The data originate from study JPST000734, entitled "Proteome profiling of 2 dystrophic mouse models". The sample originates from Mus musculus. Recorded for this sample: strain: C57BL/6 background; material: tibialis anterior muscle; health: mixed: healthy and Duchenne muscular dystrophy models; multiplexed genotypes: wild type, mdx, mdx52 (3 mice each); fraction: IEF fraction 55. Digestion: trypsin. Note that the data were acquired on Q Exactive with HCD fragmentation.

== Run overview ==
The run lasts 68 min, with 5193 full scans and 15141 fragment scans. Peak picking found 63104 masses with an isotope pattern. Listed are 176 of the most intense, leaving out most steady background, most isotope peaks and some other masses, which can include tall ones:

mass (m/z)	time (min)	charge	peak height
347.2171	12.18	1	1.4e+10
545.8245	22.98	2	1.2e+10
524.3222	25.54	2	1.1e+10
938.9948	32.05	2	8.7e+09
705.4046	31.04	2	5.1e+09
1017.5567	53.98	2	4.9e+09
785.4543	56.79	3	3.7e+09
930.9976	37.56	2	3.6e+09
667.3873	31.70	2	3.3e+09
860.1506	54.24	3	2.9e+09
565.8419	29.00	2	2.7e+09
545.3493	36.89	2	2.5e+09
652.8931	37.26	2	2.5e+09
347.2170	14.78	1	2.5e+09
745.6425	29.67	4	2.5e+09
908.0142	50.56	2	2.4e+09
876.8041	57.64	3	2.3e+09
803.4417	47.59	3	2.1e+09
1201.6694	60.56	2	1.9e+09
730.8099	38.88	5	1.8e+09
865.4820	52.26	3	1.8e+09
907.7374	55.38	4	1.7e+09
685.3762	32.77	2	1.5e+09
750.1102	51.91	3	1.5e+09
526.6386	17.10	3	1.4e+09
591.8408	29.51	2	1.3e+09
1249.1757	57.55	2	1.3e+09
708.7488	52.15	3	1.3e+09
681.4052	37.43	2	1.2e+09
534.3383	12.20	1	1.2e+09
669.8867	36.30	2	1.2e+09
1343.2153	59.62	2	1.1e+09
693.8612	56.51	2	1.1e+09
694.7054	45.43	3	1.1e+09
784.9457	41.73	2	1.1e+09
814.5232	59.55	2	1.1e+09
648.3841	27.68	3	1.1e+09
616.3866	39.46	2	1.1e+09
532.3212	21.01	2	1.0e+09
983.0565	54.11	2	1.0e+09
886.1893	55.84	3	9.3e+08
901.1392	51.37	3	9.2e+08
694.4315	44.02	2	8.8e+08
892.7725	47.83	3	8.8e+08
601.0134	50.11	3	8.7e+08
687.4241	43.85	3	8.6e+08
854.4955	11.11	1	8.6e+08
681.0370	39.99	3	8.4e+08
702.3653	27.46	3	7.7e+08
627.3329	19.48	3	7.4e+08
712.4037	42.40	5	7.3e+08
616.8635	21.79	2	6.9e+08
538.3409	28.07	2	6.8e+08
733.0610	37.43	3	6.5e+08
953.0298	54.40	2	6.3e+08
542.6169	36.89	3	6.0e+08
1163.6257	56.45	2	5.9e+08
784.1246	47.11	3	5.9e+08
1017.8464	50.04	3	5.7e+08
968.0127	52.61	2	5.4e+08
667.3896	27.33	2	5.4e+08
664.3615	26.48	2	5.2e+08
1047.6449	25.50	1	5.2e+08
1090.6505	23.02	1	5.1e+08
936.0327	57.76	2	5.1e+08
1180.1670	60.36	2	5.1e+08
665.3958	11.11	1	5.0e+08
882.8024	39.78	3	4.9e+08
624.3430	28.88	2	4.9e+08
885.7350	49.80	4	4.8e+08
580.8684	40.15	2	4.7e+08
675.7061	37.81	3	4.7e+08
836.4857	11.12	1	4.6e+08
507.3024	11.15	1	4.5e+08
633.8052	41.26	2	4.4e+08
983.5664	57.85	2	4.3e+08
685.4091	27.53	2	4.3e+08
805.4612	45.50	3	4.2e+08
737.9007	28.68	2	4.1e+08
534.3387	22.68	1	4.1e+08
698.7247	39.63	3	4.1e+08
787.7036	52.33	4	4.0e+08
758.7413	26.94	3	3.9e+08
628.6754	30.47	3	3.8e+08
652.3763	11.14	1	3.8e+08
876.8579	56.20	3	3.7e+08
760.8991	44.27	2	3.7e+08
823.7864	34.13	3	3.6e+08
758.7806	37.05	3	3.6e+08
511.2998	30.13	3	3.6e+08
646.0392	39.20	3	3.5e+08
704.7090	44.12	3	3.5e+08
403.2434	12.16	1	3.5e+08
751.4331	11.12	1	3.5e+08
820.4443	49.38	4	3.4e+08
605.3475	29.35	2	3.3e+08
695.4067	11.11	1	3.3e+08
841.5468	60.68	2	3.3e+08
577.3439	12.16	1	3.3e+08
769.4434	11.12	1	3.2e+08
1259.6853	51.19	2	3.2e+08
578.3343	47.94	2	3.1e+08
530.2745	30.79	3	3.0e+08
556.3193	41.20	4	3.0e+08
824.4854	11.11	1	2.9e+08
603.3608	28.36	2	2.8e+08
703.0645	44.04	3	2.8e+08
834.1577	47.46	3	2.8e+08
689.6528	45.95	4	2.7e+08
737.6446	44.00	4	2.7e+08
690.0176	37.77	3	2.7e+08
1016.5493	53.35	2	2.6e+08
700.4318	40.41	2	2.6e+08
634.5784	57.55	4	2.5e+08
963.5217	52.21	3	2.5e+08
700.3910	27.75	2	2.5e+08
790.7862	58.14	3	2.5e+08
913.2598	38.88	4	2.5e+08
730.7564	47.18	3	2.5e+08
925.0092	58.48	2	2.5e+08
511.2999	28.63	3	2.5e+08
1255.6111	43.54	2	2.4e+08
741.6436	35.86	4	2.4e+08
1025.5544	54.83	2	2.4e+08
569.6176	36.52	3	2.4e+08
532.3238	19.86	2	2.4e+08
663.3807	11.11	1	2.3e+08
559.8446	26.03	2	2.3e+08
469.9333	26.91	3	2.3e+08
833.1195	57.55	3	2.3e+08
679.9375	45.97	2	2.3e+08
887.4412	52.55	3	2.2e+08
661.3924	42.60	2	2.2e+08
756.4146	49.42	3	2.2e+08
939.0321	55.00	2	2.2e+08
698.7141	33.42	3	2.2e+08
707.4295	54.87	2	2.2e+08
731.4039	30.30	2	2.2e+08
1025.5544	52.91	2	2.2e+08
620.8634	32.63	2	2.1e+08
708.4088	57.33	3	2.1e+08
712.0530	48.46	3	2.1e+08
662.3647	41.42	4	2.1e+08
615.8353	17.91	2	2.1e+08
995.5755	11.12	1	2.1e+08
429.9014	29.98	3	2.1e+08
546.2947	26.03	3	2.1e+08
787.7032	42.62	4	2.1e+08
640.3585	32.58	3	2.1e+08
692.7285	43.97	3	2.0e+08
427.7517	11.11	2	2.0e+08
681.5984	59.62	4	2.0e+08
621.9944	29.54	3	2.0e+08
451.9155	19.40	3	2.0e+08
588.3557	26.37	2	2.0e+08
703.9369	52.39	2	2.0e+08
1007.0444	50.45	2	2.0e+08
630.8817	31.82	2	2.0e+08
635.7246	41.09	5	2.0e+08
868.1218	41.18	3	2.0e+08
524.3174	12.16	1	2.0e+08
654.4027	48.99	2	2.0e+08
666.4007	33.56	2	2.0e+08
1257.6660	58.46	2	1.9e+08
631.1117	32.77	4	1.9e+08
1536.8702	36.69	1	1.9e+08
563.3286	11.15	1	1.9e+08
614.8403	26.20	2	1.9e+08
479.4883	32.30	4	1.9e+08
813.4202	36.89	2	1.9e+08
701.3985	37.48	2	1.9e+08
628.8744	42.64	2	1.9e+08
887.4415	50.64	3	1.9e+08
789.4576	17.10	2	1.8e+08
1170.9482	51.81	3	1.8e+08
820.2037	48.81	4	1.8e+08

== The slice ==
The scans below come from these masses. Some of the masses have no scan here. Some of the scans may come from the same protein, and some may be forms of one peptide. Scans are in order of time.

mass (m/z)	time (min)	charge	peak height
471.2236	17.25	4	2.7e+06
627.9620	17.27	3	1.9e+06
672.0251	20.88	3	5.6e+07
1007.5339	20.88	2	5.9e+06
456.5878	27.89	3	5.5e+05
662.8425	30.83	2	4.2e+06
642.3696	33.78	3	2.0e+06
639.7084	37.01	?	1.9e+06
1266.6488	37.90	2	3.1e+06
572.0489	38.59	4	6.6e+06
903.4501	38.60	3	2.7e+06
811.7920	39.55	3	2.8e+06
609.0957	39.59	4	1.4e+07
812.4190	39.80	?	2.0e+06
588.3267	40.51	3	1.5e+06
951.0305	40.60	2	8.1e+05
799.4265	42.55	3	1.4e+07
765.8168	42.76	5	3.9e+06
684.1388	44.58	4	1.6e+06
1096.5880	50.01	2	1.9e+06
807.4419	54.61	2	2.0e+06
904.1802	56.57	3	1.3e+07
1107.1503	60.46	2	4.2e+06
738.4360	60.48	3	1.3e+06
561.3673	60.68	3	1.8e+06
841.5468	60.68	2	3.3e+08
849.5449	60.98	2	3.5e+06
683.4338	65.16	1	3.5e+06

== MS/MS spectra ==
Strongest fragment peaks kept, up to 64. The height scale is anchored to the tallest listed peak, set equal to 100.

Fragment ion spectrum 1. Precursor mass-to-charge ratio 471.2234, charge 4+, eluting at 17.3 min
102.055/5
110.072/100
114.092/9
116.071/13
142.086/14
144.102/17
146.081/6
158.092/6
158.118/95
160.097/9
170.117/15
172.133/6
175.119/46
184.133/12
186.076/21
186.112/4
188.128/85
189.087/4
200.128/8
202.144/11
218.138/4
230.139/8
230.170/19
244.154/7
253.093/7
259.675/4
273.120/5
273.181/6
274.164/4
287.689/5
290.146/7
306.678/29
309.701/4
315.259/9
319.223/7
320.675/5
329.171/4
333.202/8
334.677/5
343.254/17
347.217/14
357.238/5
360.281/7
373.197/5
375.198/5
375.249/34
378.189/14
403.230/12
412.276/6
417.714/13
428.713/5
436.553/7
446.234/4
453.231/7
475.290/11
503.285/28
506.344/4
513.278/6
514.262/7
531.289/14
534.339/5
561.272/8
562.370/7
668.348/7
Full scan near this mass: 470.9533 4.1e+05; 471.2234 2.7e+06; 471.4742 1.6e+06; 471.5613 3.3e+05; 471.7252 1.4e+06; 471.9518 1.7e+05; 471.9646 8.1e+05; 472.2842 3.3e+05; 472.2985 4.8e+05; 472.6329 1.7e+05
Peak annotations:
- y1, 175.119
- y2, 290.146
- y3, 403.230
- y4, 531.289
- y5, 668.348
- y5(2+), 334.677
- b1, 343.254
- b2, 503.285
- b3(2+), 320.675
- b4(2+), 378.189
- b5(2+), 428.713
- y1-NH3, 158.092
- y2-NH3, 273.120
- y4-H2O, 513.278
- y4-NH3, 514.262
- a1, 315.259
- a2, 475.290
- imm E, 102.055
- imm H, 110.072
- whole tag, 230.170
Ranking:
1) (+229.16)-LC(+57.02)HDTNEDHQLDR, 0.99
From: RING finger and CHY zinc finger domain-containing protein 1 (Rchy1, Q9CR50)

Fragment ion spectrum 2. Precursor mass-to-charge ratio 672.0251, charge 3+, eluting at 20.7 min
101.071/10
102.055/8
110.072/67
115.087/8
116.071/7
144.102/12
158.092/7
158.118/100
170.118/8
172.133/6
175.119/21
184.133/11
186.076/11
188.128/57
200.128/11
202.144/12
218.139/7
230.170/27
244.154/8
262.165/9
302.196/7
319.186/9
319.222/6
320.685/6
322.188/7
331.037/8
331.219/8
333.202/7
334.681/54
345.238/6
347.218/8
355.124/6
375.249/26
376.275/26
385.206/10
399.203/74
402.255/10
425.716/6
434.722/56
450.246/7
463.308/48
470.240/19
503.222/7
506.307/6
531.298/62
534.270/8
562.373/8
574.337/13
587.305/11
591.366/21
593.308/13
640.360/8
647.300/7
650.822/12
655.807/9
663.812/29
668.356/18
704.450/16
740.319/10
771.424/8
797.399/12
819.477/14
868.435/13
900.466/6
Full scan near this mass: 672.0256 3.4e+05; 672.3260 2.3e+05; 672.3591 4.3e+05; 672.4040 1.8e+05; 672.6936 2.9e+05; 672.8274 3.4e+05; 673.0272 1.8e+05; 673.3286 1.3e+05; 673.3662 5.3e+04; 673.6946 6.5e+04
Peak annotations:
- y1, 376.275
- y2, 463.308
- y3, 591.366
- y4, 704.450
- y5, 819.477
- b1, 331.219
- b2, 402.255
- b3, 531.298
- b4, 668.356
- b4(2+), 334.681
- b5, 797.399
- b5(2+), 399.203
- b6, 868.435
- b6(2+), 434.722
- b7(2+), 470.240
- b8(2+), 534.270
- b10(2+), 655.807
- y3-NH3, 574.337
- b6-H2O(2+), 425.716
- b10-NH3(2+), 647.300
- a4, 640.360
- imm Q, 101.071
- imm E, 102.055
- imm H, 110.072
- whole tag, 230.170
Ranking:
1) (+229.16)-TAEHEAAQQDLQSK(+229.16), 0.99
From: Kinectin (Ktn1, Q61595)

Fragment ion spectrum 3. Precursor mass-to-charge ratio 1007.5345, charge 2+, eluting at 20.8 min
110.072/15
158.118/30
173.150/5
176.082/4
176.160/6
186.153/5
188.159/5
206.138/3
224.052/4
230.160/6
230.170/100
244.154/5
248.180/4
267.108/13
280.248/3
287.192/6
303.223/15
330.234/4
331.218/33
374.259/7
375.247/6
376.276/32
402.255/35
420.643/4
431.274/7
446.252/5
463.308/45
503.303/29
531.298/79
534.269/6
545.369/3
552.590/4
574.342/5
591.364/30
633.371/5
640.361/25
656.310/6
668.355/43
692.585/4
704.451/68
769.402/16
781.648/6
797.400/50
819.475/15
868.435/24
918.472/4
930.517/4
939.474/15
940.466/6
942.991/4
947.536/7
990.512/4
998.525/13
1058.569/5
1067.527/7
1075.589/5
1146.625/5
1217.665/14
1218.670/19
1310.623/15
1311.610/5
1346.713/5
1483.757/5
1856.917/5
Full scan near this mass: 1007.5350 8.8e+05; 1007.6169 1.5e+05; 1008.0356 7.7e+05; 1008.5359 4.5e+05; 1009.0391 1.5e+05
Same neutral mass as scan 2, at another charge and at about the same time. Recurring here: scan 2's b5, b6, b8(2+), y1, y2, y3, y4 and y5.
Peak annotations:
- y1, 376.276
- y2, 463.308
- y3, 591.364
- y4, 704.451
- y5, 819.475
- y6, 947.536
- y7, 1075.589
- y8, 1146.625
- y9, 1217.665
- y10, 1346.713
- y11, 1483.757
- b1, 331.218
- b2, 402.255
- b3, 531.298
- b4, 668.355
- b5, 797.400
- b6, 868.435
- b7, 939.474
- b8, 1067.527
- b8(2+), 534.269
- b10, 1310.623
- y3-NH3, 574.342
- y6-NH3, 930.517
- y7-NH3, 1058.569
- a1, 303.223
- a2, 374.259
- a3, 503.303
- a4, 640.361
- a5, 769.402
- precursor-H2O(2+), 998.525
- internal EH, 267.108
- imm H, 110.072
- whole tag, 230.170
- y9 M+1, 1218.670
Ranking:
1) (+229.16)-TAEHEAAQQDLQSK(+229.16), 0.99
From: Kinectin (Ktn1, Q61595)

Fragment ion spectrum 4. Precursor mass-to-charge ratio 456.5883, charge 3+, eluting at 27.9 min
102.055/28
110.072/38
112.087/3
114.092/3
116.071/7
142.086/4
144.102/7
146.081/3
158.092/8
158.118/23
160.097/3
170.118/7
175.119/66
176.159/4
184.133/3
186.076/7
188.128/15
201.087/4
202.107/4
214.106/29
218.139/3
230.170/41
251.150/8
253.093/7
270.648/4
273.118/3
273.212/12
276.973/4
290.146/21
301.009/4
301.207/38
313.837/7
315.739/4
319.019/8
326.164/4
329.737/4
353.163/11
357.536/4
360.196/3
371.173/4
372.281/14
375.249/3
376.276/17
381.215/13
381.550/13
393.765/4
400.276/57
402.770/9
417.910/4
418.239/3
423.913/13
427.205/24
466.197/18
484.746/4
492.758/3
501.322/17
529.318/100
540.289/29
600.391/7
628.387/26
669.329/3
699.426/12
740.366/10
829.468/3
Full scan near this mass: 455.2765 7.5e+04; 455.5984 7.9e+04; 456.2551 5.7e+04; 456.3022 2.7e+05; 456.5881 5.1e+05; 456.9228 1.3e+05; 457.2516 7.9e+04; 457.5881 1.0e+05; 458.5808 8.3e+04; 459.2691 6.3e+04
Peak annotations:
- y1, 175.119
- y2, 290.146
- y3, 427.205
- y3(2+), 214.106
- y4, 540.289
- y4(2+), 270.648
- y5, 669.329
- y6, 740.366
- y8(2+), 484.746
- b1, 301.207
- b2, 400.276
- b3, 529.318
- b4, 628.387
- b5, 699.426
- y1-NH3, 158.092
- y2-NH3, 273.118
- y5-H2O(2+), 326.164
- a1, 273.212
- a2, 372.281
- a3, 501.322
- a4, 600.391
- internal AE, 201.087
- internal LH, 251.150
- internal HD, 253.093
- imm E, 102.055
- imm H, 110.072
- imm R-NH3, 112.087
- whole tag, 230.170
Ranking:
1) (+229.16)-AVEVAELHDR, 0.99
From: Intraflagellar transport protein 140 homolog (Ift140, E9PY46)

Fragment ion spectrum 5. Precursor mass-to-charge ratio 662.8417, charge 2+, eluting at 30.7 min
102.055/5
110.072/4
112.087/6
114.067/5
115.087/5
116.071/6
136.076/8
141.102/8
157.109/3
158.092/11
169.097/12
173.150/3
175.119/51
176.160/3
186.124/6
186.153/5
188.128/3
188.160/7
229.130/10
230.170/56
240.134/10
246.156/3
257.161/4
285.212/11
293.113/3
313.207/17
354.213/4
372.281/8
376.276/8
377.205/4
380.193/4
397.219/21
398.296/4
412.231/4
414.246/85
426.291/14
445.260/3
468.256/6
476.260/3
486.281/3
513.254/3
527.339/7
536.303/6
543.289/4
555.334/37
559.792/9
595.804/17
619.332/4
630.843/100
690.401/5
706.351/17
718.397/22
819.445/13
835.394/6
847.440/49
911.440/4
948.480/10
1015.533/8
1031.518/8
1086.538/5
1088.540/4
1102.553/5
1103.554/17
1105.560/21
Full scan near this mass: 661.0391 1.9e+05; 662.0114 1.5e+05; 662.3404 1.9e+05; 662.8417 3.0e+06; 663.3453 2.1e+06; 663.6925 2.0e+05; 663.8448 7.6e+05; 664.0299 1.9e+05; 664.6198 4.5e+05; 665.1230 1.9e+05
Peak annotations:
- y1, 175.119
- y2, 246.156
- y4, 414.246
- y5, 543.289
- y6, 706.351
- y7, 835.394
- y8, 948.480
- b1, 377.205
- b3, 619.332
- b5, 911.440
- y1-H2O, 157.109
- y1-NH3, 158.092
- y2-NH3, 229.130
- y4-NH3, 397.219
- b2-CH4SO, 426.291
- b3-CH4SO, 555.334
- b4-CH4SO, 718.397
- b5-CH4SO, 847.440
- b7-CH4SO, 1015.533
- precursor-CH4SO(2+), 630.843
- internal PAA, 240.134
- imm E, 102.055
- imm R-NH3, 112.087
- imm Y, 136.076
- whole tag, 230.170
Ranking:
1) (+229.16)-M(+15.99)LEYEPAAR, 0.99
From: Dual specificity tyrosine-phosphorylation-regulated kinase 1B (Dyrk1b, Q9Z188)

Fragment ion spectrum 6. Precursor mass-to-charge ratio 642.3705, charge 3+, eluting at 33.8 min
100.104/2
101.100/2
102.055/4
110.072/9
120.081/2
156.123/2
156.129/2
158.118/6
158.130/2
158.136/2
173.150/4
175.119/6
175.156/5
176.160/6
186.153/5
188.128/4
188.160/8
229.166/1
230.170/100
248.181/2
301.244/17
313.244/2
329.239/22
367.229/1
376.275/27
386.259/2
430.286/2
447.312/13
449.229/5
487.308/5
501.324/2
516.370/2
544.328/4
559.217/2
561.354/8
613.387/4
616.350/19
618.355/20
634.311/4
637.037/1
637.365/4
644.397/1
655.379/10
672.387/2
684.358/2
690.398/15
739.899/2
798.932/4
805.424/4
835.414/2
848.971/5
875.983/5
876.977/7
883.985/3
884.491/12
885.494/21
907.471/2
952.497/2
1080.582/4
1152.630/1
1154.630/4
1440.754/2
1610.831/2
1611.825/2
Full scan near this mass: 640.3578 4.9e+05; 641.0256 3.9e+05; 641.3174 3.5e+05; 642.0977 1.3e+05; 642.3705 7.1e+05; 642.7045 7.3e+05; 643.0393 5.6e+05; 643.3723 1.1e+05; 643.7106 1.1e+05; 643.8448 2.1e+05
Peak annotations:
- y1, 376.275
- y2, 447.312
- y3, 561.354
- y4, 690.398
- y5, 805.424
- y6, 952.497
- y7(2+), 655.379
- y10(2+), 798.932
- b1, 329.239
- b2, 430.286
- b3, 501.324
- b4, 616.350
- b5(2+), 487.308
- b7(2+), 618.355
- b9(2+), 739.899
- y3-NH3, 544.328
- y4-H2O, 672.387
- a1, 301.244
- imm E, 102.055
- imm F, 120.081
- whole tag, 230.170
Ranking:
1) (+229.16)-VTADK(+229.16)FDENAK(+229.16), 0.99
From: Phosphoglycerate kinase 1 (Pgk1, P09411)

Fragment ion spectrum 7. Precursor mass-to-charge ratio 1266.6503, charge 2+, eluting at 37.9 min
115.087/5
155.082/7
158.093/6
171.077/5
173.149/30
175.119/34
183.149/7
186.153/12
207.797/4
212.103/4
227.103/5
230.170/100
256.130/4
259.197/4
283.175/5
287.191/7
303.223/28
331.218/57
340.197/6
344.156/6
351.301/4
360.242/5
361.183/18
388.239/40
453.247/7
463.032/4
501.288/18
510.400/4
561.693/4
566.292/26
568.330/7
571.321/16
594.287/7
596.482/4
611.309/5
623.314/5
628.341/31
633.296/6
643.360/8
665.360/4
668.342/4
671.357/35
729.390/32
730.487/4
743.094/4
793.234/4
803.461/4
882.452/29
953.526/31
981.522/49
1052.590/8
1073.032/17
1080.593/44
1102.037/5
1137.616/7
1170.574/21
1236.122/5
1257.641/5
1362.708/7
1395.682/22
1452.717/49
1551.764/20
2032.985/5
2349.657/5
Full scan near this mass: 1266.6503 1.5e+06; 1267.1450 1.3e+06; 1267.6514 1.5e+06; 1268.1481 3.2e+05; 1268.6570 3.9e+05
Peak annotations:
- y1, 175.119
- y3, 361.183
- y5, 571.321
- y6, 628.341
- y7, 729.390
- y12, 1170.574
- y14, 1395.682
- y15, 1452.717
- y16, 1551.764
- y23(2+), 1073.032
- b1, 331.218
- b2, 388.239
- b3, 501.288
- b5, 671.357
- b8, 882.452
- b9, 981.522
- b10, 1080.593
- b11, 1137.616
- y1-NH3, 158.093
- y3-NH3, 344.156
- y6-NH3, 611.309
- a1, 303.223
- a2, 360.242
- a5, 643.360
- a9, 953.526
- a10, 1052.590
- precursor-H2O(2+), 1257.641
- internal GP, 155.082
- internal GP(+15.99), 171.077
- internal GPG, 212.103
- internal P(+15.99)P(+15.99), 227.103
- internal GPT, 256.130
- whole tag, 230.170
Ranking:
1) (+229.16)-TGP(+15.99)P(+15.99)GPGGVVGPQGPTGETGPIGER, 0.75
2) something unlisted, 0.25
From: Collagen alpha-1(XI) chain (Col11a1, Q61245), if the peptide is right

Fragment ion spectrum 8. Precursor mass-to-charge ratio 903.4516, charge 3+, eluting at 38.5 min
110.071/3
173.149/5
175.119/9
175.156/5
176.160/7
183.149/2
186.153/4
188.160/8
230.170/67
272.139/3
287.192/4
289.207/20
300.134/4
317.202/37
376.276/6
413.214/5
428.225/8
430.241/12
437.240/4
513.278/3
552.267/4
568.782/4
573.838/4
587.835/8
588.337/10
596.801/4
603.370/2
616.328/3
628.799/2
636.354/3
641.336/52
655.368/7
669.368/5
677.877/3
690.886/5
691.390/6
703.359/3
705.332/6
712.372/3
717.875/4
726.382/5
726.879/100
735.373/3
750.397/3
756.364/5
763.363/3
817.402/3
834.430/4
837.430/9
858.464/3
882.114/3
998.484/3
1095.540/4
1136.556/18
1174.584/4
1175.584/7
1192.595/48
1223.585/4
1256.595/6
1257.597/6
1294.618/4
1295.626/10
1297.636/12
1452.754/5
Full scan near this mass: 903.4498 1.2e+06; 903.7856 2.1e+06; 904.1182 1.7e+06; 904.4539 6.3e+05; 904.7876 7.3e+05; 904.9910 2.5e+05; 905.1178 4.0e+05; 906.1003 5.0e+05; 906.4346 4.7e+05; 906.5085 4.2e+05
Peak annotations:
- y1, 175.119
- y4, 430.241
- y7, 705.332
- y12, 1256.595
- y12(2+), 628.799
- b1, 317.202
- b3, 616.328
- b4, 703.359
- b5, 817.402
- b6(2+), 587.835
- b7(2+), 669.368
- b8, 1452.754
- b8(2+), 726.879
- y4-NH3, 413.214
- y5-CH4SO, 513.278
- y7-CH4SO, 641.336
- y8-CH4SO, 756.364
- y10-CH4SO, 998.484
- y11-CH4SO, 1095.540
- y12-CH4SO, 1192.595
- y12-CH4SO(2+), 596.801
- b8-H2O(2+), 717.875
- b18-NH3(2+), 1223.585
- a1, 289.207
- a3, 588.337
- precursor-CH4SO(3+), 882.114
- internal PPLE, 437.240
- internal PPLED, 552.267
- internal K(+229.16)YD, 636.354
- internal NK(+229.16)YD, 750.397
- internal PW(+15.99)SNK(+229.16), 858.464
- whole tag, 230.170
- y12 M+1, 1257.597
Ranking:
1) (+229.16)-SPW(+15.99)SNK(+229.16)YDPPLEDGAM(+15.99)PSAR, 0.50
2) (+229.16)-SP(+15.99)WSNK(+229.16)YDPPLEDGAM(+15.99)PSAR, 0.25
3) something unlisted, 0.25
The peaks do not settle the modification site.
From: F-actin-capping protein subunit beta (Capzb, P47757), if the peptide is right

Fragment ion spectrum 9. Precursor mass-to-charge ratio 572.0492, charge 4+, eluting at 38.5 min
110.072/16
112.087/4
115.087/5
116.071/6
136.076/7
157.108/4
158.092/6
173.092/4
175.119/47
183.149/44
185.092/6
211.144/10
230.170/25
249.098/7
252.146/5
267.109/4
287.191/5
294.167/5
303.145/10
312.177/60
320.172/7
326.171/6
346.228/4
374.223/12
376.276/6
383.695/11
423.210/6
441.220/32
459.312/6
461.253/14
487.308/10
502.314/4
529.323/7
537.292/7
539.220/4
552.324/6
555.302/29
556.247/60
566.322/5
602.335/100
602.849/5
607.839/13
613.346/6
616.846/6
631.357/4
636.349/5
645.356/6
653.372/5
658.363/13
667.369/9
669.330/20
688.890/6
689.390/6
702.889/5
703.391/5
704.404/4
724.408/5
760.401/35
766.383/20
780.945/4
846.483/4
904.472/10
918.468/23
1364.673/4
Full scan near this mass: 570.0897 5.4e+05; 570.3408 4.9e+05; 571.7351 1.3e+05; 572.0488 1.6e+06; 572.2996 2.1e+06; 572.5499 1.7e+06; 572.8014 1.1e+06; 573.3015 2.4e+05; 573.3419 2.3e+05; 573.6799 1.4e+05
Peak annotations:
- y1, 175.119
- y2, 312.177
- y3, 441.220
- y4, 556.247
- y5, 669.330
- y6, 766.383
- y6(2+), 383.695
- y11(3+), 423.210
- y12, 1364.673
- b1, 287.191
- b2, 374.223
- b3, 487.308
- b4, 602.335
- b6(2+), 461.253
- b8(2+), 566.322
- b9(2+), 616.846
- b10(2+), 667.369
- b11(2+), 702.889
- b12(2+), 760.401
- y1-H2O, 157.108
- y1-NH3, 158.092
- y2-H2O, 294.167
- y4-NH3, 539.220
- b6-NH3, 904.472
- b9-H2O(2+), 607.839
- b10-H2O(2+), 658.363
- a2, 346.228
- a3, 459.312
- internal TA, 173.092
- internal PL-CO, 183.149
- internal PL, 211.144
- internal EH-H2O, 249.098
- internal EH, 267.109
- internal YR, 320.172
- internal DPI, 326.171
- imm H, 110.072
- imm R-NH3, 112.087
- imm Y, 136.076
- whole tag, 230.170
- b11(2+) M+1, 703.391
Ranking:
1) (+229.16)-GSLDYRPLTTADPIDEHR, 0.99
From: Kinesin-like protein KIF2A (Kif2a, P28740)

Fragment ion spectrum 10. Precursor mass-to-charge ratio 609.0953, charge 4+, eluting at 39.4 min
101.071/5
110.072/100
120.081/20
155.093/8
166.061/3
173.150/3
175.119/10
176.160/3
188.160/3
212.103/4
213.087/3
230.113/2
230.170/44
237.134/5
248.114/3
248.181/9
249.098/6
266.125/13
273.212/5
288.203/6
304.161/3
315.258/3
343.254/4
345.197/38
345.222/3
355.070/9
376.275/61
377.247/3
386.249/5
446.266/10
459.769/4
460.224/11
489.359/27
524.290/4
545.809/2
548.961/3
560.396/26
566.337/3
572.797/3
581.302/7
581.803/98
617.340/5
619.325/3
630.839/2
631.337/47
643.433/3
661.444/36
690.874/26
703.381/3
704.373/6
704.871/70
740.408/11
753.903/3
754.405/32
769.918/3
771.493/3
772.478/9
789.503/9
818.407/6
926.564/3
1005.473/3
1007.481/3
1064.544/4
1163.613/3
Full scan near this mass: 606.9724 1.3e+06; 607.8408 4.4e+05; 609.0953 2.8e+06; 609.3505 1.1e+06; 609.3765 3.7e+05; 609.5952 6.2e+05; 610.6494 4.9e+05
Peak annotations:
- y1, 376.275
- y2, 489.359
- y3, 560.396
- y4, 661.444
- y5, 789.503
- y6, 926.564
- b1, 345.197
- b2, 460.224
- b4(2+), 459.769
- b5(2+), 524.290
- b6(2+), 581.803
- b7(2+), 631.337
- b8(2+), 704.871
- b9(2+), 754.405
- b10(3+), 548.961
- y4-H2O, 643.433
- y5-H2O, 771.493
- y5-NH3, 772.478
- y5-H2O(2+), 386.249
- b6-H2O(2+), 572.797
- internal QT-H2O, 212.103
- internal QT, 230.113
- internal VH, 237.134
- internal HQ, 266.125
- internal DTK(+229.16)E, 703.381
- imm Q, 101.071
- imm H, 110.072
- imm F, 120.081
- whole tag, 230.170
Ranking:
1) (+229.16)-N(+0.98)DTK(+229.16)EDVFVHQTAIK(+229.16), 0.99
From: Y-box-binding protein 3 (Ybx3, Q9JKB3) (or a close relative)

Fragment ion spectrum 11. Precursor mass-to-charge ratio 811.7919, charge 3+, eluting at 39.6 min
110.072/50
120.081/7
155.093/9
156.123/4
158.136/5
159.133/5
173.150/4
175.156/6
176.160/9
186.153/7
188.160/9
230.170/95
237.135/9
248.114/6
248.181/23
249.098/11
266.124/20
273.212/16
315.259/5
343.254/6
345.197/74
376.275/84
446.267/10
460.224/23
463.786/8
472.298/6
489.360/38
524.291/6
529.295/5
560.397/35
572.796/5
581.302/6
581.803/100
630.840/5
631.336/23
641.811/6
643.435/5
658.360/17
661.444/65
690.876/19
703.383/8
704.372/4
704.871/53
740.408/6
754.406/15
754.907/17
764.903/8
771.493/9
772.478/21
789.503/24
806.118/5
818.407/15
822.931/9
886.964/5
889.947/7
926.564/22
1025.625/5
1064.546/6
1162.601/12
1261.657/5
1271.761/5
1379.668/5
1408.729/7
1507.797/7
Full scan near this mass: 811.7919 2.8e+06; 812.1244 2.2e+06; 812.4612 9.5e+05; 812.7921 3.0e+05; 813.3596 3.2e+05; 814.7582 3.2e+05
Same neutral mass as scan 10, in a different charge state and at about the same time. The peaks in common include scan 10's b8(2+), b9(2+), y1, y2, y3, y4, y5 and y6.
Peak annotations:
- y1, 376.275
- y2, 489.360
- y3, 560.397
- y4, 661.444
- y5, 789.503
- y6, 926.564
- y6(2+), 463.786
- y7, 1025.625
- y9, 1271.761
- b1, 345.197
- b2, 460.224
- b5(2+), 524.291
- b6, 1162.601
- b6(2+), 581.803
- b7, 1261.657
- b7(2+), 631.336
- b8, 1408.729
- b8(2+), 704.871
- b9, 1507.797
- b9(2+), 754.406
- b10(2+), 822.931
- b11(2+), 886.964
- y4-H2O, 643.435
- y5-H2O, 771.493
- y5-NH3, 772.478
- b6-H2O(2+), 572.796
- precursor-NH3(3+), 806.118
- internal VH, 237.135
- internal HQ, 266.124
- internal DTK(+229.16)E, 703.383
- imm H, 110.072
- imm F, 120.081
- whole tag, 230.170
- b9(2+) M+1, 754.907
Ranking:
1) (+229.16)-N(+0.98)DTK(+229.16)EDVFVHQTAIK(+229.16), 0.99
From: Y-box-binding protein 3 (Ybx3, Q9JKB3) (or a close relative)

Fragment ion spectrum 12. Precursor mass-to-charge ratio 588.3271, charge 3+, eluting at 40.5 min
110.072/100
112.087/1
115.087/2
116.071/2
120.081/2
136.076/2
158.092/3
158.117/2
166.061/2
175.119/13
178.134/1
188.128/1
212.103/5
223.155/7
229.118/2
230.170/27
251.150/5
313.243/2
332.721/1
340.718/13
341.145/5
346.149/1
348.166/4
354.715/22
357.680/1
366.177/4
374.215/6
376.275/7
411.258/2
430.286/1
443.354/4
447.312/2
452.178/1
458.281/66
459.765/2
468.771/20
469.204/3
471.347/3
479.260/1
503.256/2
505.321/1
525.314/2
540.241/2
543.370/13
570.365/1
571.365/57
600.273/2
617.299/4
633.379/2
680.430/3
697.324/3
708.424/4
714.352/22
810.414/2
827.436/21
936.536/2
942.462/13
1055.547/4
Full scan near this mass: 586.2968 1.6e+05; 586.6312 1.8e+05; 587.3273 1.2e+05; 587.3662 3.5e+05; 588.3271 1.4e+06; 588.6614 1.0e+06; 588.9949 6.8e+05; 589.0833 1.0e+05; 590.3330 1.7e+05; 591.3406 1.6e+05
Peak annotations:
- y1, 175.119
- y3, 374.215
- y4, 503.256
- y5, 617.299
- y6, 714.352
- y6(2+), 357.680
- y7, 827.436
- y8, 942.462
- y9, 1055.547
- b1, 458.281
- b2, 571.365
- b3, 708.424
- b3(2+), 354.715
- b4(2+), 411.258
- b5, 936.536
- b5(2+), 468.771
- b6(2+), 525.314
- y1-NH3, 158.092
- y5-NH3, 600.273
- y6-NH3, 697.324
- y7-NH3, 810.414
- b5-H2O(2+), 459.765
- a1, 430.286
- a2, 543.370
- a3, 680.430
- internal PN, 212.103
- internal IH-CO, 223.155
- internal ID, 229.118
- internal IH, 251.150
- internal PNE, 341.145
- internal HID, 366.177
- internal PNEQ, 469.204
- internal IHID, 479.260
- internal PNEQA, 540.241
- imm H, 110.072
- imm R-NH3, 112.087
- whole tag, 230.170
Ranking:
1) (+229.16)-K(+100.02)IHIDLPNEQAR, 0.90
From: 26S proteasome regulatory subunit 10B (Psmc6, P62334)

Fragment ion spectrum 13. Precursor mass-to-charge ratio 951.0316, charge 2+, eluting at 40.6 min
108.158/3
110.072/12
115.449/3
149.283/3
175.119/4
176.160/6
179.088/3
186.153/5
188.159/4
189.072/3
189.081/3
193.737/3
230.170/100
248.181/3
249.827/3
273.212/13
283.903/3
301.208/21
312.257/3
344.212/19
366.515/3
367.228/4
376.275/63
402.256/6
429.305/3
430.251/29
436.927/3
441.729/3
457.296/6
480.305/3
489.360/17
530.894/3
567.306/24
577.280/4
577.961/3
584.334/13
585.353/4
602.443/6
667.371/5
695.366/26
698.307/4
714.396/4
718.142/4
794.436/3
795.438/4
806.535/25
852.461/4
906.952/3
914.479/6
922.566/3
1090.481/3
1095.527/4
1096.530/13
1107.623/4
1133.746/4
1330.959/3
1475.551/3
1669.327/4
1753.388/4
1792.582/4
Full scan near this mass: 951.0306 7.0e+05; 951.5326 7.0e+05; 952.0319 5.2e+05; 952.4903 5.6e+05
Peak annotations:
- y1, 376.275
- y2, 489.360
- y3, 602.443
- y5, 806.535
- y8, 1107.623
- b1, 301.208
- b2, 430.251
- b3, 567.306
- b4, 695.366
- b5, 794.436
- b8, 1095.527
- a1, 273.212
- a2, 402.256
- a4, 667.371
- imm H, 110.072
- whole tag, 230.170
Ranking:
1) (+229.16)-AEHQVGEDGFLLK(+229.16), 0.99
From: Signal transducer and activator of transcription 5A (Stat5a, P42230) (or a close relative)

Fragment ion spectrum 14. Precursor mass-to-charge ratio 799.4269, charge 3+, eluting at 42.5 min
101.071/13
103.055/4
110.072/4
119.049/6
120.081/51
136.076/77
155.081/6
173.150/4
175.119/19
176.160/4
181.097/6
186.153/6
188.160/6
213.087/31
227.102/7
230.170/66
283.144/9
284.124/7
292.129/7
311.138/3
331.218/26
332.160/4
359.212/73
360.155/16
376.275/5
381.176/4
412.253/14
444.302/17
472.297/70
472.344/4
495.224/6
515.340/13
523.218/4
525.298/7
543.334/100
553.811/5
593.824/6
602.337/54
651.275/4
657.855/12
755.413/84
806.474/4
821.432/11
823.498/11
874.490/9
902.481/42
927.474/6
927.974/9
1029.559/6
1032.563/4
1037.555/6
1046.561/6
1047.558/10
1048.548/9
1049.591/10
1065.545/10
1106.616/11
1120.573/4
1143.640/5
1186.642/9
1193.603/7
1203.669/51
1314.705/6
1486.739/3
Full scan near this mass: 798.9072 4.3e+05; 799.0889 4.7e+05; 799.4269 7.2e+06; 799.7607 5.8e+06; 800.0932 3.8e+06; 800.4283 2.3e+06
Peak annotations:
- y1, 175.119
- y4, 823.498
- y4(2+), 412.253
- y6, 1049.591
- y6(2+), 525.298
- y7, 1106.616
- y7(2+), 553.811
- y8, 1203.669
- y8(2+), 602.337
- y11(2+), 821.432
- y13(2+), 927.474
- b1, 359.212
- b2, 472.297
- b3, 543.334
- b5, 755.413
- b6, 902.481
- b7, 1065.545
- b8, 1193.603
- y4-NH3, 806.474
- y6-NH3, 1032.563
- y8-NH3, 1186.642
- y8-NH3(2+), 593.824
- y9-NH3, 1314.705
- y9-NH3(2+), 657.855
- a1, 331.218
- a2, 444.302
- a3, 515.340
- a6, 874.490
- a7, 1037.555
- internal PG, 155.081
- internal PD, 213.087
- internal PE, 227.102
- internal FY-CO, 283.144
- internal APD, 284.124
- internal YQ, 292.129
- internal FY, 311.138
- internal PDF, 360.155
- internal PGPE, 381.176
- internal PDFY, 523.218
- internal PDFYQ, 651.275
- imm Q, 101.071
- imm F, 120.081
- imm Y, 136.076
- whole tag, 230.170
- y13(2+) M+1, 927.974
Ranking:
1) (+229.16)-ELAPDFYQPGPEYQK(+229.16)R, 0.99
From: Junctophilin-2 (Jph2, Q9ET78)

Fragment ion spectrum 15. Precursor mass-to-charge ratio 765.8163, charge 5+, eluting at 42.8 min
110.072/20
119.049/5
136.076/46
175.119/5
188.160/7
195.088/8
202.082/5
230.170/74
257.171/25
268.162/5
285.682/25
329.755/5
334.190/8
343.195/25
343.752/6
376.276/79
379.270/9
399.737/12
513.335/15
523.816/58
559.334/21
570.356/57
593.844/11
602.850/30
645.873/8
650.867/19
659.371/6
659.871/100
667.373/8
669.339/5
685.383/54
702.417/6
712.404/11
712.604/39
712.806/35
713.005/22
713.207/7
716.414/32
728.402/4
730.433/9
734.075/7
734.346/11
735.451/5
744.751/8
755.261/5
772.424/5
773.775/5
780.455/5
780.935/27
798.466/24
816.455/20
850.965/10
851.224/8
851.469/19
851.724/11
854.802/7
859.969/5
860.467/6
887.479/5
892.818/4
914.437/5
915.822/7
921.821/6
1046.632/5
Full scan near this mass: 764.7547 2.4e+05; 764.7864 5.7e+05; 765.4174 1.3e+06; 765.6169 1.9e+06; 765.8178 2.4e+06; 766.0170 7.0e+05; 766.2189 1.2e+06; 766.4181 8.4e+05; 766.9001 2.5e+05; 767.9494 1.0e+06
Peak annotations:
- y1, 376.276
- y2, 513.335
- y2(2+), 257.171
- y3, 570.356
- y3(2+), 285.682
- y4, 685.383
- y4(2+), 343.195
- y5, 798.466
- y5(2+), 399.737
- b2(2+), 343.752
- b3(2+), 379.270
- b6, 1046.632
- b6(2+), 523.816
- b7(2+), 559.334
- b8(2+), 602.850
- b9(2+), 659.871
- b10(2+), 716.414
- b11(2+), 780.935
- b12(2+), 816.455
- b13(2+), 859.969
- b15(3+), 730.433
- b18(3+), 854.802
- b19(3+), 892.818
- b20(3+), 921.821
- y4-H2O, 667.373
- b8-H2O(2+), 593.844
- b9-H2O(2+), 650.867
- b11-NH3(2+), 772.424
- b13-H2O(2+), 850.965
- internal GH, 195.088
- internal SN, 202.082
- imm H, 110.072
- imm Y, 136.076
- whole tag, 230.170
- b13-H2O(2+) M+1, 851.469
- b13(2+) M+1, 860.467
Ranking:
1) (+229.16)-K(+229.16)VASSDASNIEASIK(+229.16)EEDNSYVIN(+0.98)GHK(+229.16) at M+2, 0.90
From: Acyl-Coenzyme A dehydrogenase family, member 12 (Acad12, D3Z7X0)

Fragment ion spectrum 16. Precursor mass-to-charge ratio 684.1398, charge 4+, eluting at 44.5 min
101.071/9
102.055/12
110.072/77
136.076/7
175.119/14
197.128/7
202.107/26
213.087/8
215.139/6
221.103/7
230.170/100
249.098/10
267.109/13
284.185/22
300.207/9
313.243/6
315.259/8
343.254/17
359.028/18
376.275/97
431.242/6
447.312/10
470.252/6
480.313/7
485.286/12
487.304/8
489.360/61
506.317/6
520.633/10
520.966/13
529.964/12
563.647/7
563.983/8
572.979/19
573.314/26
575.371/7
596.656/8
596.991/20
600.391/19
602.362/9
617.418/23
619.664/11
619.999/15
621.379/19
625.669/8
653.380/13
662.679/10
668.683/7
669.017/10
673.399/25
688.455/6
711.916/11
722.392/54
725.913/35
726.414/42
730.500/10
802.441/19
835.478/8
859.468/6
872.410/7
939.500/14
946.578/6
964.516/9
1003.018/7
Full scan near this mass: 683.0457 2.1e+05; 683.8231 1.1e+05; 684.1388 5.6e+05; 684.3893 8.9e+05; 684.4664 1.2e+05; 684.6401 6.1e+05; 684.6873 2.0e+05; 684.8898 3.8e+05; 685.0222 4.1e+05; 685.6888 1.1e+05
Peak annotations:
- y1, 376.275
- y2, 489.360
- y3, 617.418
- y4, 730.500
- y6, 946.578
- b1, 343.254
- b2, 506.317
- b4, 722.392
- b5, 835.478
- b6, 964.516
- b8(2+), 725.913
- b9(3+), 529.964
- b10(3+), 572.979
- b11(3+), 596.656
- b12(3+), 625.669
- b13(3+), 668.683
- y3-NH3, 600.391
- a1, 315.259
- internal HE-H2O, 249.098
- internal HE, 267.109
- internal EK(+229.16), 487.304
- imm Q, 101.071
- imm E, 102.055
- imm H, 110.072
- imm Y, 136.076
- whole tag, 230.170
- b10(3+) M+1, 573.314
- b13(3+) M+1, 669.017
- b8(2+) M+1, 726.414
Ranking:
1) (+229.16)-LYTDLEEK(+229.16)HEASELQIK(+229.16), 0.99
From: Thyroid hormone receptor interactor 11 (Trip11, B2RY51)

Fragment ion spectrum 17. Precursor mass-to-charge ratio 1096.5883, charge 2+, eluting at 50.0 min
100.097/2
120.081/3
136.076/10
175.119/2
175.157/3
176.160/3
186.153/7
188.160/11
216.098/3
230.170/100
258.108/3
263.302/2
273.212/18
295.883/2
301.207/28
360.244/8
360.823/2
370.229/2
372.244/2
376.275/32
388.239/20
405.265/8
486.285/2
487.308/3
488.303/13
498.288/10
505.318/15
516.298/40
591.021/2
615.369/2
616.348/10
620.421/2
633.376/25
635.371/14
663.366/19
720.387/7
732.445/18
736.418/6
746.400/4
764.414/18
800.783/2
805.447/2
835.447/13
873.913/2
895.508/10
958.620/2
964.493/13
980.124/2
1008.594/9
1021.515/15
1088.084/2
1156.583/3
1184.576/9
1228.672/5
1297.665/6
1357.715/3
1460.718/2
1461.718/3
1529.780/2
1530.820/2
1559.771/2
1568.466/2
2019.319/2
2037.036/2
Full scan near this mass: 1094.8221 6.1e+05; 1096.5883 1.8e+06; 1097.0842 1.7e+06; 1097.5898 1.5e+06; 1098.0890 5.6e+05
Peak annotations:
- y1, 376.275
- y2, 505.318
- y3, 633.376
- y4, 732.445
- y5, 895.508
- y6, 1008.594
- y8, 1228.672
- y9, 1357.715
- b1, 301.207
- b2, 388.239
- b3, 516.298
- b4, 663.366
- b5, 764.414
- b6, 835.447
- b7, 964.493
- b8, 1021.515
- b9, 1184.576
- b10, 1297.665
- b11, 1460.718
- y2-H2O, 487.308
- y3-H2O, 615.369
- y3-NH3, 616.348
- b2-H2O, 370.229
- b3-H2O, 498.288
- b5-H2O, 746.400
- a1, 273.212
- a2, 360.244
- a3, 488.303
- a4, 635.371
- a5, 736.418
- a9, 1156.583
- internal SQ, 216.098
- internal QE, 258.108
- imm F, 120.081
- imm Y, 136.076
- whole tag, 230.170
- b11 M+1, 1461.718
Ranking:
1) (+229.16)-ASQFTAEGYLYVQEK(+229.16), 0.99
From: Rho GTPase-activating protein 10 (Arhgap10, Q6Y5D8)

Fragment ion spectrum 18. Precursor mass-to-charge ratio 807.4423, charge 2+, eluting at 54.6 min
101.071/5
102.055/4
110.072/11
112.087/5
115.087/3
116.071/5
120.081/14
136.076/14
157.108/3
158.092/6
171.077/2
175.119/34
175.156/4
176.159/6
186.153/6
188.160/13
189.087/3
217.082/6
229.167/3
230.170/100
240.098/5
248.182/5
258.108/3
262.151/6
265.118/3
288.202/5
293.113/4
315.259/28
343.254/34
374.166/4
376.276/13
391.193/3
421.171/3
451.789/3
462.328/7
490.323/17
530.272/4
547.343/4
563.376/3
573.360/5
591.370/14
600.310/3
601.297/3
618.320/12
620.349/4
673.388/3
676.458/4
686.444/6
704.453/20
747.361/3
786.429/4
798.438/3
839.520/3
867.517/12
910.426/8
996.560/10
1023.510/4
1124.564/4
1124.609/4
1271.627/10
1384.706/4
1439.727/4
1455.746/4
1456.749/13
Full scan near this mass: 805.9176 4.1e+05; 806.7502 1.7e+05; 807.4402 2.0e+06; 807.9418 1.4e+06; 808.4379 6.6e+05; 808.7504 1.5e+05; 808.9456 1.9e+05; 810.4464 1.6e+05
Peak annotations:
- y1, 175.119
- y3, 391.193
- y5, 618.320
- y6, 747.361
- y7, 910.426
- y8, 1023.510
- y9, 1124.564
- y10, 1271.627
- b1, 343.254
- b2, 490.323
- b3, 591.370
- b4, 704.453
- b5, 867.517
- b6, 996.560
- b7, 1124.609
- y1-H2O, 157.108
- y1-NH3, 158.092
- y3-NH3, 374.166
- y5-H2O, 600.310
- y5-NH3, 601.297
- b3-H2O, 573.360
- b4-H2O, 686.444
- a1, 315.259
- a2, 462.328
- a3, 563.376
- a4, 676.458
- a5, 839.520
- precursor-H2O(2+), 798.438
- internal SE-CO, 189.087
- internal SE, 217.082
- internal EQ-H2O, 240.098
- internal EQ, 258.108
- internal YE-CO, 265.118
- internal YE, 293.113
- internal YEQ, 421.171
- imm Q, 101.071
- imm E, 102.055
- imm R-NH3, 112.087
- imm F, 120.081
- imm Y, 136.076
- whole tag, 230.170
Ranking:
1) (+229.16)-LFTLYEQVSER, 0.99
From: Telomerase protein component 1 (Tep1, P97499)

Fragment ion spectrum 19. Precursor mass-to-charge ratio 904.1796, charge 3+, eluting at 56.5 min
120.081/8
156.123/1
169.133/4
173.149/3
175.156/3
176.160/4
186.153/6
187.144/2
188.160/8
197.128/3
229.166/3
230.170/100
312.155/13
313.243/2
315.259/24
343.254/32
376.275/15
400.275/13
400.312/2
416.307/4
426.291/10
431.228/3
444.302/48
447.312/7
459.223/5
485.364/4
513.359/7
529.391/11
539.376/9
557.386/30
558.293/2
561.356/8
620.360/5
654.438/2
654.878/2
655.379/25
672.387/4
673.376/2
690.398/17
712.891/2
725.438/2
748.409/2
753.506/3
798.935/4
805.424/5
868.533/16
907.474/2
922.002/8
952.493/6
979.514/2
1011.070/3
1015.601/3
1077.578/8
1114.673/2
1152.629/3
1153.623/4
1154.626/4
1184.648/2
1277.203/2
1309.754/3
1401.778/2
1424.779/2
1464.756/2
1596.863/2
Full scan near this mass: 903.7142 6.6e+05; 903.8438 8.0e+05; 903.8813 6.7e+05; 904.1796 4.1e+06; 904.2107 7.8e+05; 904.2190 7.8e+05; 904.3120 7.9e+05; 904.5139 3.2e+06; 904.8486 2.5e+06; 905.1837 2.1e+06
Relative to scan 6, this peptide measures about 785.43 Da heavier. Recurring here: that scan's y1, y2, y3, y4, y5, y6, y7(2+) and y10(2+). Shifted by that mass, divided by the ion's charge: that scan's b1 to 1114.673 (b8 here), b4 to 1401.778 (b11 here), b7(2+) to 1011.070 (b14(2+) here).
Peak annotations:
- y1, 376.275
- y2, 447.312
- y3, 561.356
- y4, 690.398
- y5, 805.424
- y6, 952.493
- y7, 1309.754
- y7(2+), 655.379
- y8, 1424.779
- y8(2+), 712.891
- y9(2+), 748.409
- y10, 1596.863
- y10(2+), 798.935
- y12(2+), 922.002
- y13(2+), 979.514
- y15(2+), 1077.578
- y17(2+), 1184.648
- b1, 343.254
- b2, 444.302
- b3, 557.386
- b4, 654.438
- b5, 753.506
- b6, 868.533
- b7, 1015.601
- b8, 1114.673
- b11, 1401.778
- b14(2+), 1011.070
- y4-H2O, 672.387
- y4-NH3, 673.376
- b2-H2O, 426.291
- b3-H2O, 539.376
- a1, 315.259
- a2, 416.307
- a3, 529.391
- internal PV-CO, 169.133
- internal PV, 197.128
- internal PVD, 312.155
- internal PVDF, 459.223
- internal PVDFV, 558.293
- internal DK(+229.16)F, 620.360
- imm F, 120.081
- whole tag, 230.170
Ranking:
1) (+229.16)-ITLPVDFVTADK(+229.16)FDENAK(+229.16), 0.99
From: Phosphoglycerate kinase 1 (Pgk1, P09411)

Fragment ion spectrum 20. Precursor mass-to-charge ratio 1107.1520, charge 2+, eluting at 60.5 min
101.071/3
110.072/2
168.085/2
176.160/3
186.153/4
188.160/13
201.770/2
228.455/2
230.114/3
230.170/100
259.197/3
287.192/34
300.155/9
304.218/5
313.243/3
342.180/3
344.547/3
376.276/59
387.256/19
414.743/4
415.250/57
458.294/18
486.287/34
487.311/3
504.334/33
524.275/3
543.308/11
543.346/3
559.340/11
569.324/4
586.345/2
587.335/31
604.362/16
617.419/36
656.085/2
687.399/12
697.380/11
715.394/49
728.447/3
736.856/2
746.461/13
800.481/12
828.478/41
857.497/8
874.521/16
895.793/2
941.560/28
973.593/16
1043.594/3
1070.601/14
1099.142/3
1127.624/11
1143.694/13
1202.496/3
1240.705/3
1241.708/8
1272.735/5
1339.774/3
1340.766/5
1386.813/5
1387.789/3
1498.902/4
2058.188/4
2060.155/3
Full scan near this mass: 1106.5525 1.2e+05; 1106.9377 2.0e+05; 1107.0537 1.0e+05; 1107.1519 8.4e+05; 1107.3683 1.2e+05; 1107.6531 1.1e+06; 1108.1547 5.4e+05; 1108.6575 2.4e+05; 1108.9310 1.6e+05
Peak annotations:
- y1, 376.276
- y2, 504.334
- y3, 617.419
- y4, 746.461
- y5, 874.521
- y6, 973.593
- y8, 1143.694
- y9, 1272.735
- y11, 1498.902
- b1, 287.192
- b2, 415.250
- b3, 486.287
- b4, 587.335
- b5, 715.394
- b6, 828.478
- b7, 941.560
- b8, 1070.601
- b9, 1127.624
- b10, 1240.705
- b11, 1339.774
- y2-NH3, 487.311
- y4-H2O, 728.447
- y5-NH3, 857.497
- b4-H2O, 569.324
- b5-H2O, 697.380
- a1, 259.197
- a2, 387.256
- a3, 458.294
- a4, 559.340
- a5, 687.399
- a6, 800.481
- internal TQ, 230.114
- internal LEG, 300.155
- imm Q, 101.071
- whole tag, 230.170
- b11 M+1, 1340.766
Ranking:
1) (+229.16)-GQATQLLEGLVQELQK(+229.16), 0.99
From: Signal transducer and activator of transcription 5A (Stat5a, P42230)

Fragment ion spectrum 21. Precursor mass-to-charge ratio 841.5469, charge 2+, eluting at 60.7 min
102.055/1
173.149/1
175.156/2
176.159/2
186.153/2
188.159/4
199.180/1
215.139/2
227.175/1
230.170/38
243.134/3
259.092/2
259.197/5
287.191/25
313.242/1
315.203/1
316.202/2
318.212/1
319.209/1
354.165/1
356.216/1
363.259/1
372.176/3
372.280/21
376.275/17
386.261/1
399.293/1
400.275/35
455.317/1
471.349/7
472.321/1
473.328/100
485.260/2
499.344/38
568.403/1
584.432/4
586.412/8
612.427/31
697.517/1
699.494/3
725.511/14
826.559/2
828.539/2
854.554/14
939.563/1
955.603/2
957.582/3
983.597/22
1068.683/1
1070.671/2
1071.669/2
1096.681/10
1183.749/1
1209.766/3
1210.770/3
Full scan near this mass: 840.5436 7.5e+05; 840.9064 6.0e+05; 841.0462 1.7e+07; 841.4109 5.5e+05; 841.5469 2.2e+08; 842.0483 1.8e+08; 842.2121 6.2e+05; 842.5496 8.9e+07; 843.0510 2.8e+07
Peak annotations:
- y1, 376.275
- y2, 473.328
- y3, 586.412
- y4, 699.494
- y5, 828.539
- y6, 957.582
- y7, 1070.671
- y8, 1183.749
- b1, 287.191
- b2, 400.275
- b3, 499.344
- b4, 612.427
- b5, 725.511
- b6, 854.554
- b7, 983.597
- b8, 1096.681
- b9, 1209.766
- y2-H2O, 455.317
- y3-H2O, 568.403
- y6-H2O, 939.563
- a1, 259.197
- a2, 372.280
- a3, 471.349
- a4, 584.432
- a5, 697.517
- a6, 826.559
- a7, 955.603
- a8, 1068.683
- internal LL-CO, 199.180
- internal LE-CO, 215.139
- internal LL, 227.175
- internal LE, 243.134
- internal EE, 259.092
- internal LEE-H2O, 354.165
- internal LLE, 356.216
- internal LEE, 372.176
- internal LLEE, 485.260
- imm E, 102.055
- whole tag, 230.170
- y7 M+1, 1071.669
- b9 M+1, 1210.770
Ranking:
1) (+229.16)-GIVLLEELLPK(+229.16), 0.99
From: Mitochondrial fission 1 protein (Fis1, Q9CQ92)

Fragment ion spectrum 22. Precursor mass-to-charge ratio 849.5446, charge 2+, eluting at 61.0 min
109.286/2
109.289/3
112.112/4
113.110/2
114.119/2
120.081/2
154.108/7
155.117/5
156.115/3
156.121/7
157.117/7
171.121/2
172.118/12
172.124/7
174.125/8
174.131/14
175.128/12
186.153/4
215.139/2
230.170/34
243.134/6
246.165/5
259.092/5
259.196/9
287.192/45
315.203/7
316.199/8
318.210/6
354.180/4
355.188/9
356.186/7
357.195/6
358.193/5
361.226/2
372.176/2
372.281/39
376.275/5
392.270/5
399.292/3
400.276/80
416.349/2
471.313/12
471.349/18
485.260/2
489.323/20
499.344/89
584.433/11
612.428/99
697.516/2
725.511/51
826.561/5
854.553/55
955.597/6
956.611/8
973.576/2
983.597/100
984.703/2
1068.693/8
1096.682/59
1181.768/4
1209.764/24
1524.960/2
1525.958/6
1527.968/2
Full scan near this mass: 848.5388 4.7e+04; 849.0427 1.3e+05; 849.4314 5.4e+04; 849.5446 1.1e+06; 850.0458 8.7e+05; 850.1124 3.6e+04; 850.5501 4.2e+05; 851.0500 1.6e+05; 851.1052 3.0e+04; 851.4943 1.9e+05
Against scan 21, the neutral mass is about 16.00 Da heavier. The peaks in common include that scan's b3, b4, b5, b6, b7, b8, b9 and y1. Moved by the same mass: that scan's y2 to 489.323, y6 to 973.576.
Peak annotations:
- y1, 376.275
- y2, 489.323
- y6, 973.576
- b1, 287.192
- b2, 400.276
- b3, 499.344
- b4, 612.428
- b5, 725.511
- b6, 854.553
- b7, 983.597
- b8, 1096.682
- b9, 1209.764
- y2-H2O, 471.313
- a1, 259.196
- a2, 372.281
- a3, 471.349
- a4, 584.433
- a5, 697.516
- a6, 826.561
- a7, 955.597
- a8, 1068.693
- a9, 1181.768
- internal LE-CO, 215.139
- internal LE, 243.134
- internal EE, 259.092
- internal LEE, 372.176
- internal LLEE, 485.260
- whole tag, 230.170
Ranking:
1) (+229.16)-GIVLLEELLP(+15.99)K(+229.16), 0.90
From: Mitochondrial fission 1 protein (Fis1, Q9CQ92)

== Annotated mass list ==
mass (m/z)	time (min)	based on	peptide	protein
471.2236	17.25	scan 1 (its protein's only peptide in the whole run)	(+229.16)-LC(+57.02)HDTNEDHQLDR	Rchy1 (rests on one peptide)
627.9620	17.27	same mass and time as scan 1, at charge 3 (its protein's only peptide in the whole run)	(+229.16)-LC(+57.02)HDTNEDHQLDR	Rchy1 (rests on one peptide)
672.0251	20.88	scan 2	(+229.16)-TAEHEAAQQDLQSK(+229.16)	Ktn1
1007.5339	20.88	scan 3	(+229.16)-TAEHEAAQQDLQSK(+229.16)	Ktn1
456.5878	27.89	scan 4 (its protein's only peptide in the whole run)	(+229.16)-AVEVAELHDR	Ift140 (rests on one peptide)
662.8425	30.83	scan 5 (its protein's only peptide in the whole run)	(+229.16)-M(+15.99)LEYEPAAR	Dyrk1b (rests on one peptide)
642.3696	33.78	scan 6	(+229.16)-VTADK(+229.16)FDENAK(+229.16)	Pgk1
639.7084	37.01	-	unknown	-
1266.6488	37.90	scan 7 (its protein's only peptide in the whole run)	(+229.16)-TGP(+15.99)P(+15.99)GPGGVVGPQGPTGETGPIGER (uncertain)	Col11a1, if the peptide is right (rests on one peptide)
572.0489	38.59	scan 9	(+229.16)-GSLDYRPLTTADPIDEHR	Kif2a
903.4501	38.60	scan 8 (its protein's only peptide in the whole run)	(+229.16)-SPW(+15.99)SNK(+229.16)YDPPLEDGAM(+15.99)PSAR (only a guess)	Capzb, if the peptide is right (rests on one peptide)
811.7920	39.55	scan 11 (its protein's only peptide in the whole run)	(+229.16)-N(+0.98)DTK(+229.16)EDVFVHQTAIK(+229.16)	Ybx3 (or a close relative) (rests on one peptide)
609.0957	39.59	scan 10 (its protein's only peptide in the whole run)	(+229.16)-N(+0.98)DTK(+229.16)EDVFVHQTAIK(+229.16)	Ybx3 (or a close relative) (rests on one peptide)
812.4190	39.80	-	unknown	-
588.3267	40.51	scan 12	(+229.16)-K(+100.02)IHIDLPNEQAR	Psmc6
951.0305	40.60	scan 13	(+229.16)-AEHQVGEDGFLLK(+229.16)	Stat5a (or a close relative)
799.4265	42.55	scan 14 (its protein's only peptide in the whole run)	(+229.16)-ELAPDFYQPGPEYQK(+229.16)R	Jph2 (rests on one peptide)
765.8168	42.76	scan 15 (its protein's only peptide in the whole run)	(+229.16)-K(+229.16)VASSDASNIEASIK(+229.16)EEDNSYVIN(+0.98)GHK(+229.16) at M+2	Acad12 (rests on one peptide)
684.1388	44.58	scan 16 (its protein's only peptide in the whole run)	(+229.16)-LYTDLEEK(+229.16)HEASELQIK(+229.16)	Trip11 (rests on one peptide)
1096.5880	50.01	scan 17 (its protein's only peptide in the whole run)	(+229.16)-ASQFTAEGYLYVQEK(+229.16)	Arhgap10 (rests on one peptide)
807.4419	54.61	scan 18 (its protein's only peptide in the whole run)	(+229.16)-LFTLYEQVSER	Tep1 (rests on one peptide)
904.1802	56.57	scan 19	(+229.16)-ITLPVDFVTADK(+229.16)FDENAK(+229.16)	Pgk1
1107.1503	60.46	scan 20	(+229.16)-GQATQLLEGLVQELQK(+229.16)	Stat5a
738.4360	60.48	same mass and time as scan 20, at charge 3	(+229.16)-GQATQLLEGLVQELQK(+229.16)	Stat5a
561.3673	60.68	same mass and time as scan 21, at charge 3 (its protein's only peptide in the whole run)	(+229.16)-GIVLLEELLPK(+229.16)	Fis1 (rests on one peptide)
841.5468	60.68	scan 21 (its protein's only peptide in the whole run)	(+229.16)-GIVLLEELLPK(+229.16)	Fis1 (rests on one peptide)
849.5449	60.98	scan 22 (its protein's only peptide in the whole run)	(+229.16)-GIVLLEELLP(+15.99)K(+229.16)	Fis1 (rests on one peptide)
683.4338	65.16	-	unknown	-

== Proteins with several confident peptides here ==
- Scans 6 and 19: 2 peptides of Phosphoglycerate kinase 1 (Pgk1, P09411). These scans cover residues 280-297 of its 417 residues.
- Scans 13 and 20: 2 peptides of Signal transducer and activator of transcription 5A (Stat5a, P42230). These scans cover residues 55-70 and 72-84 of its 793 residues. 1 of the peptides could also come from a close relative.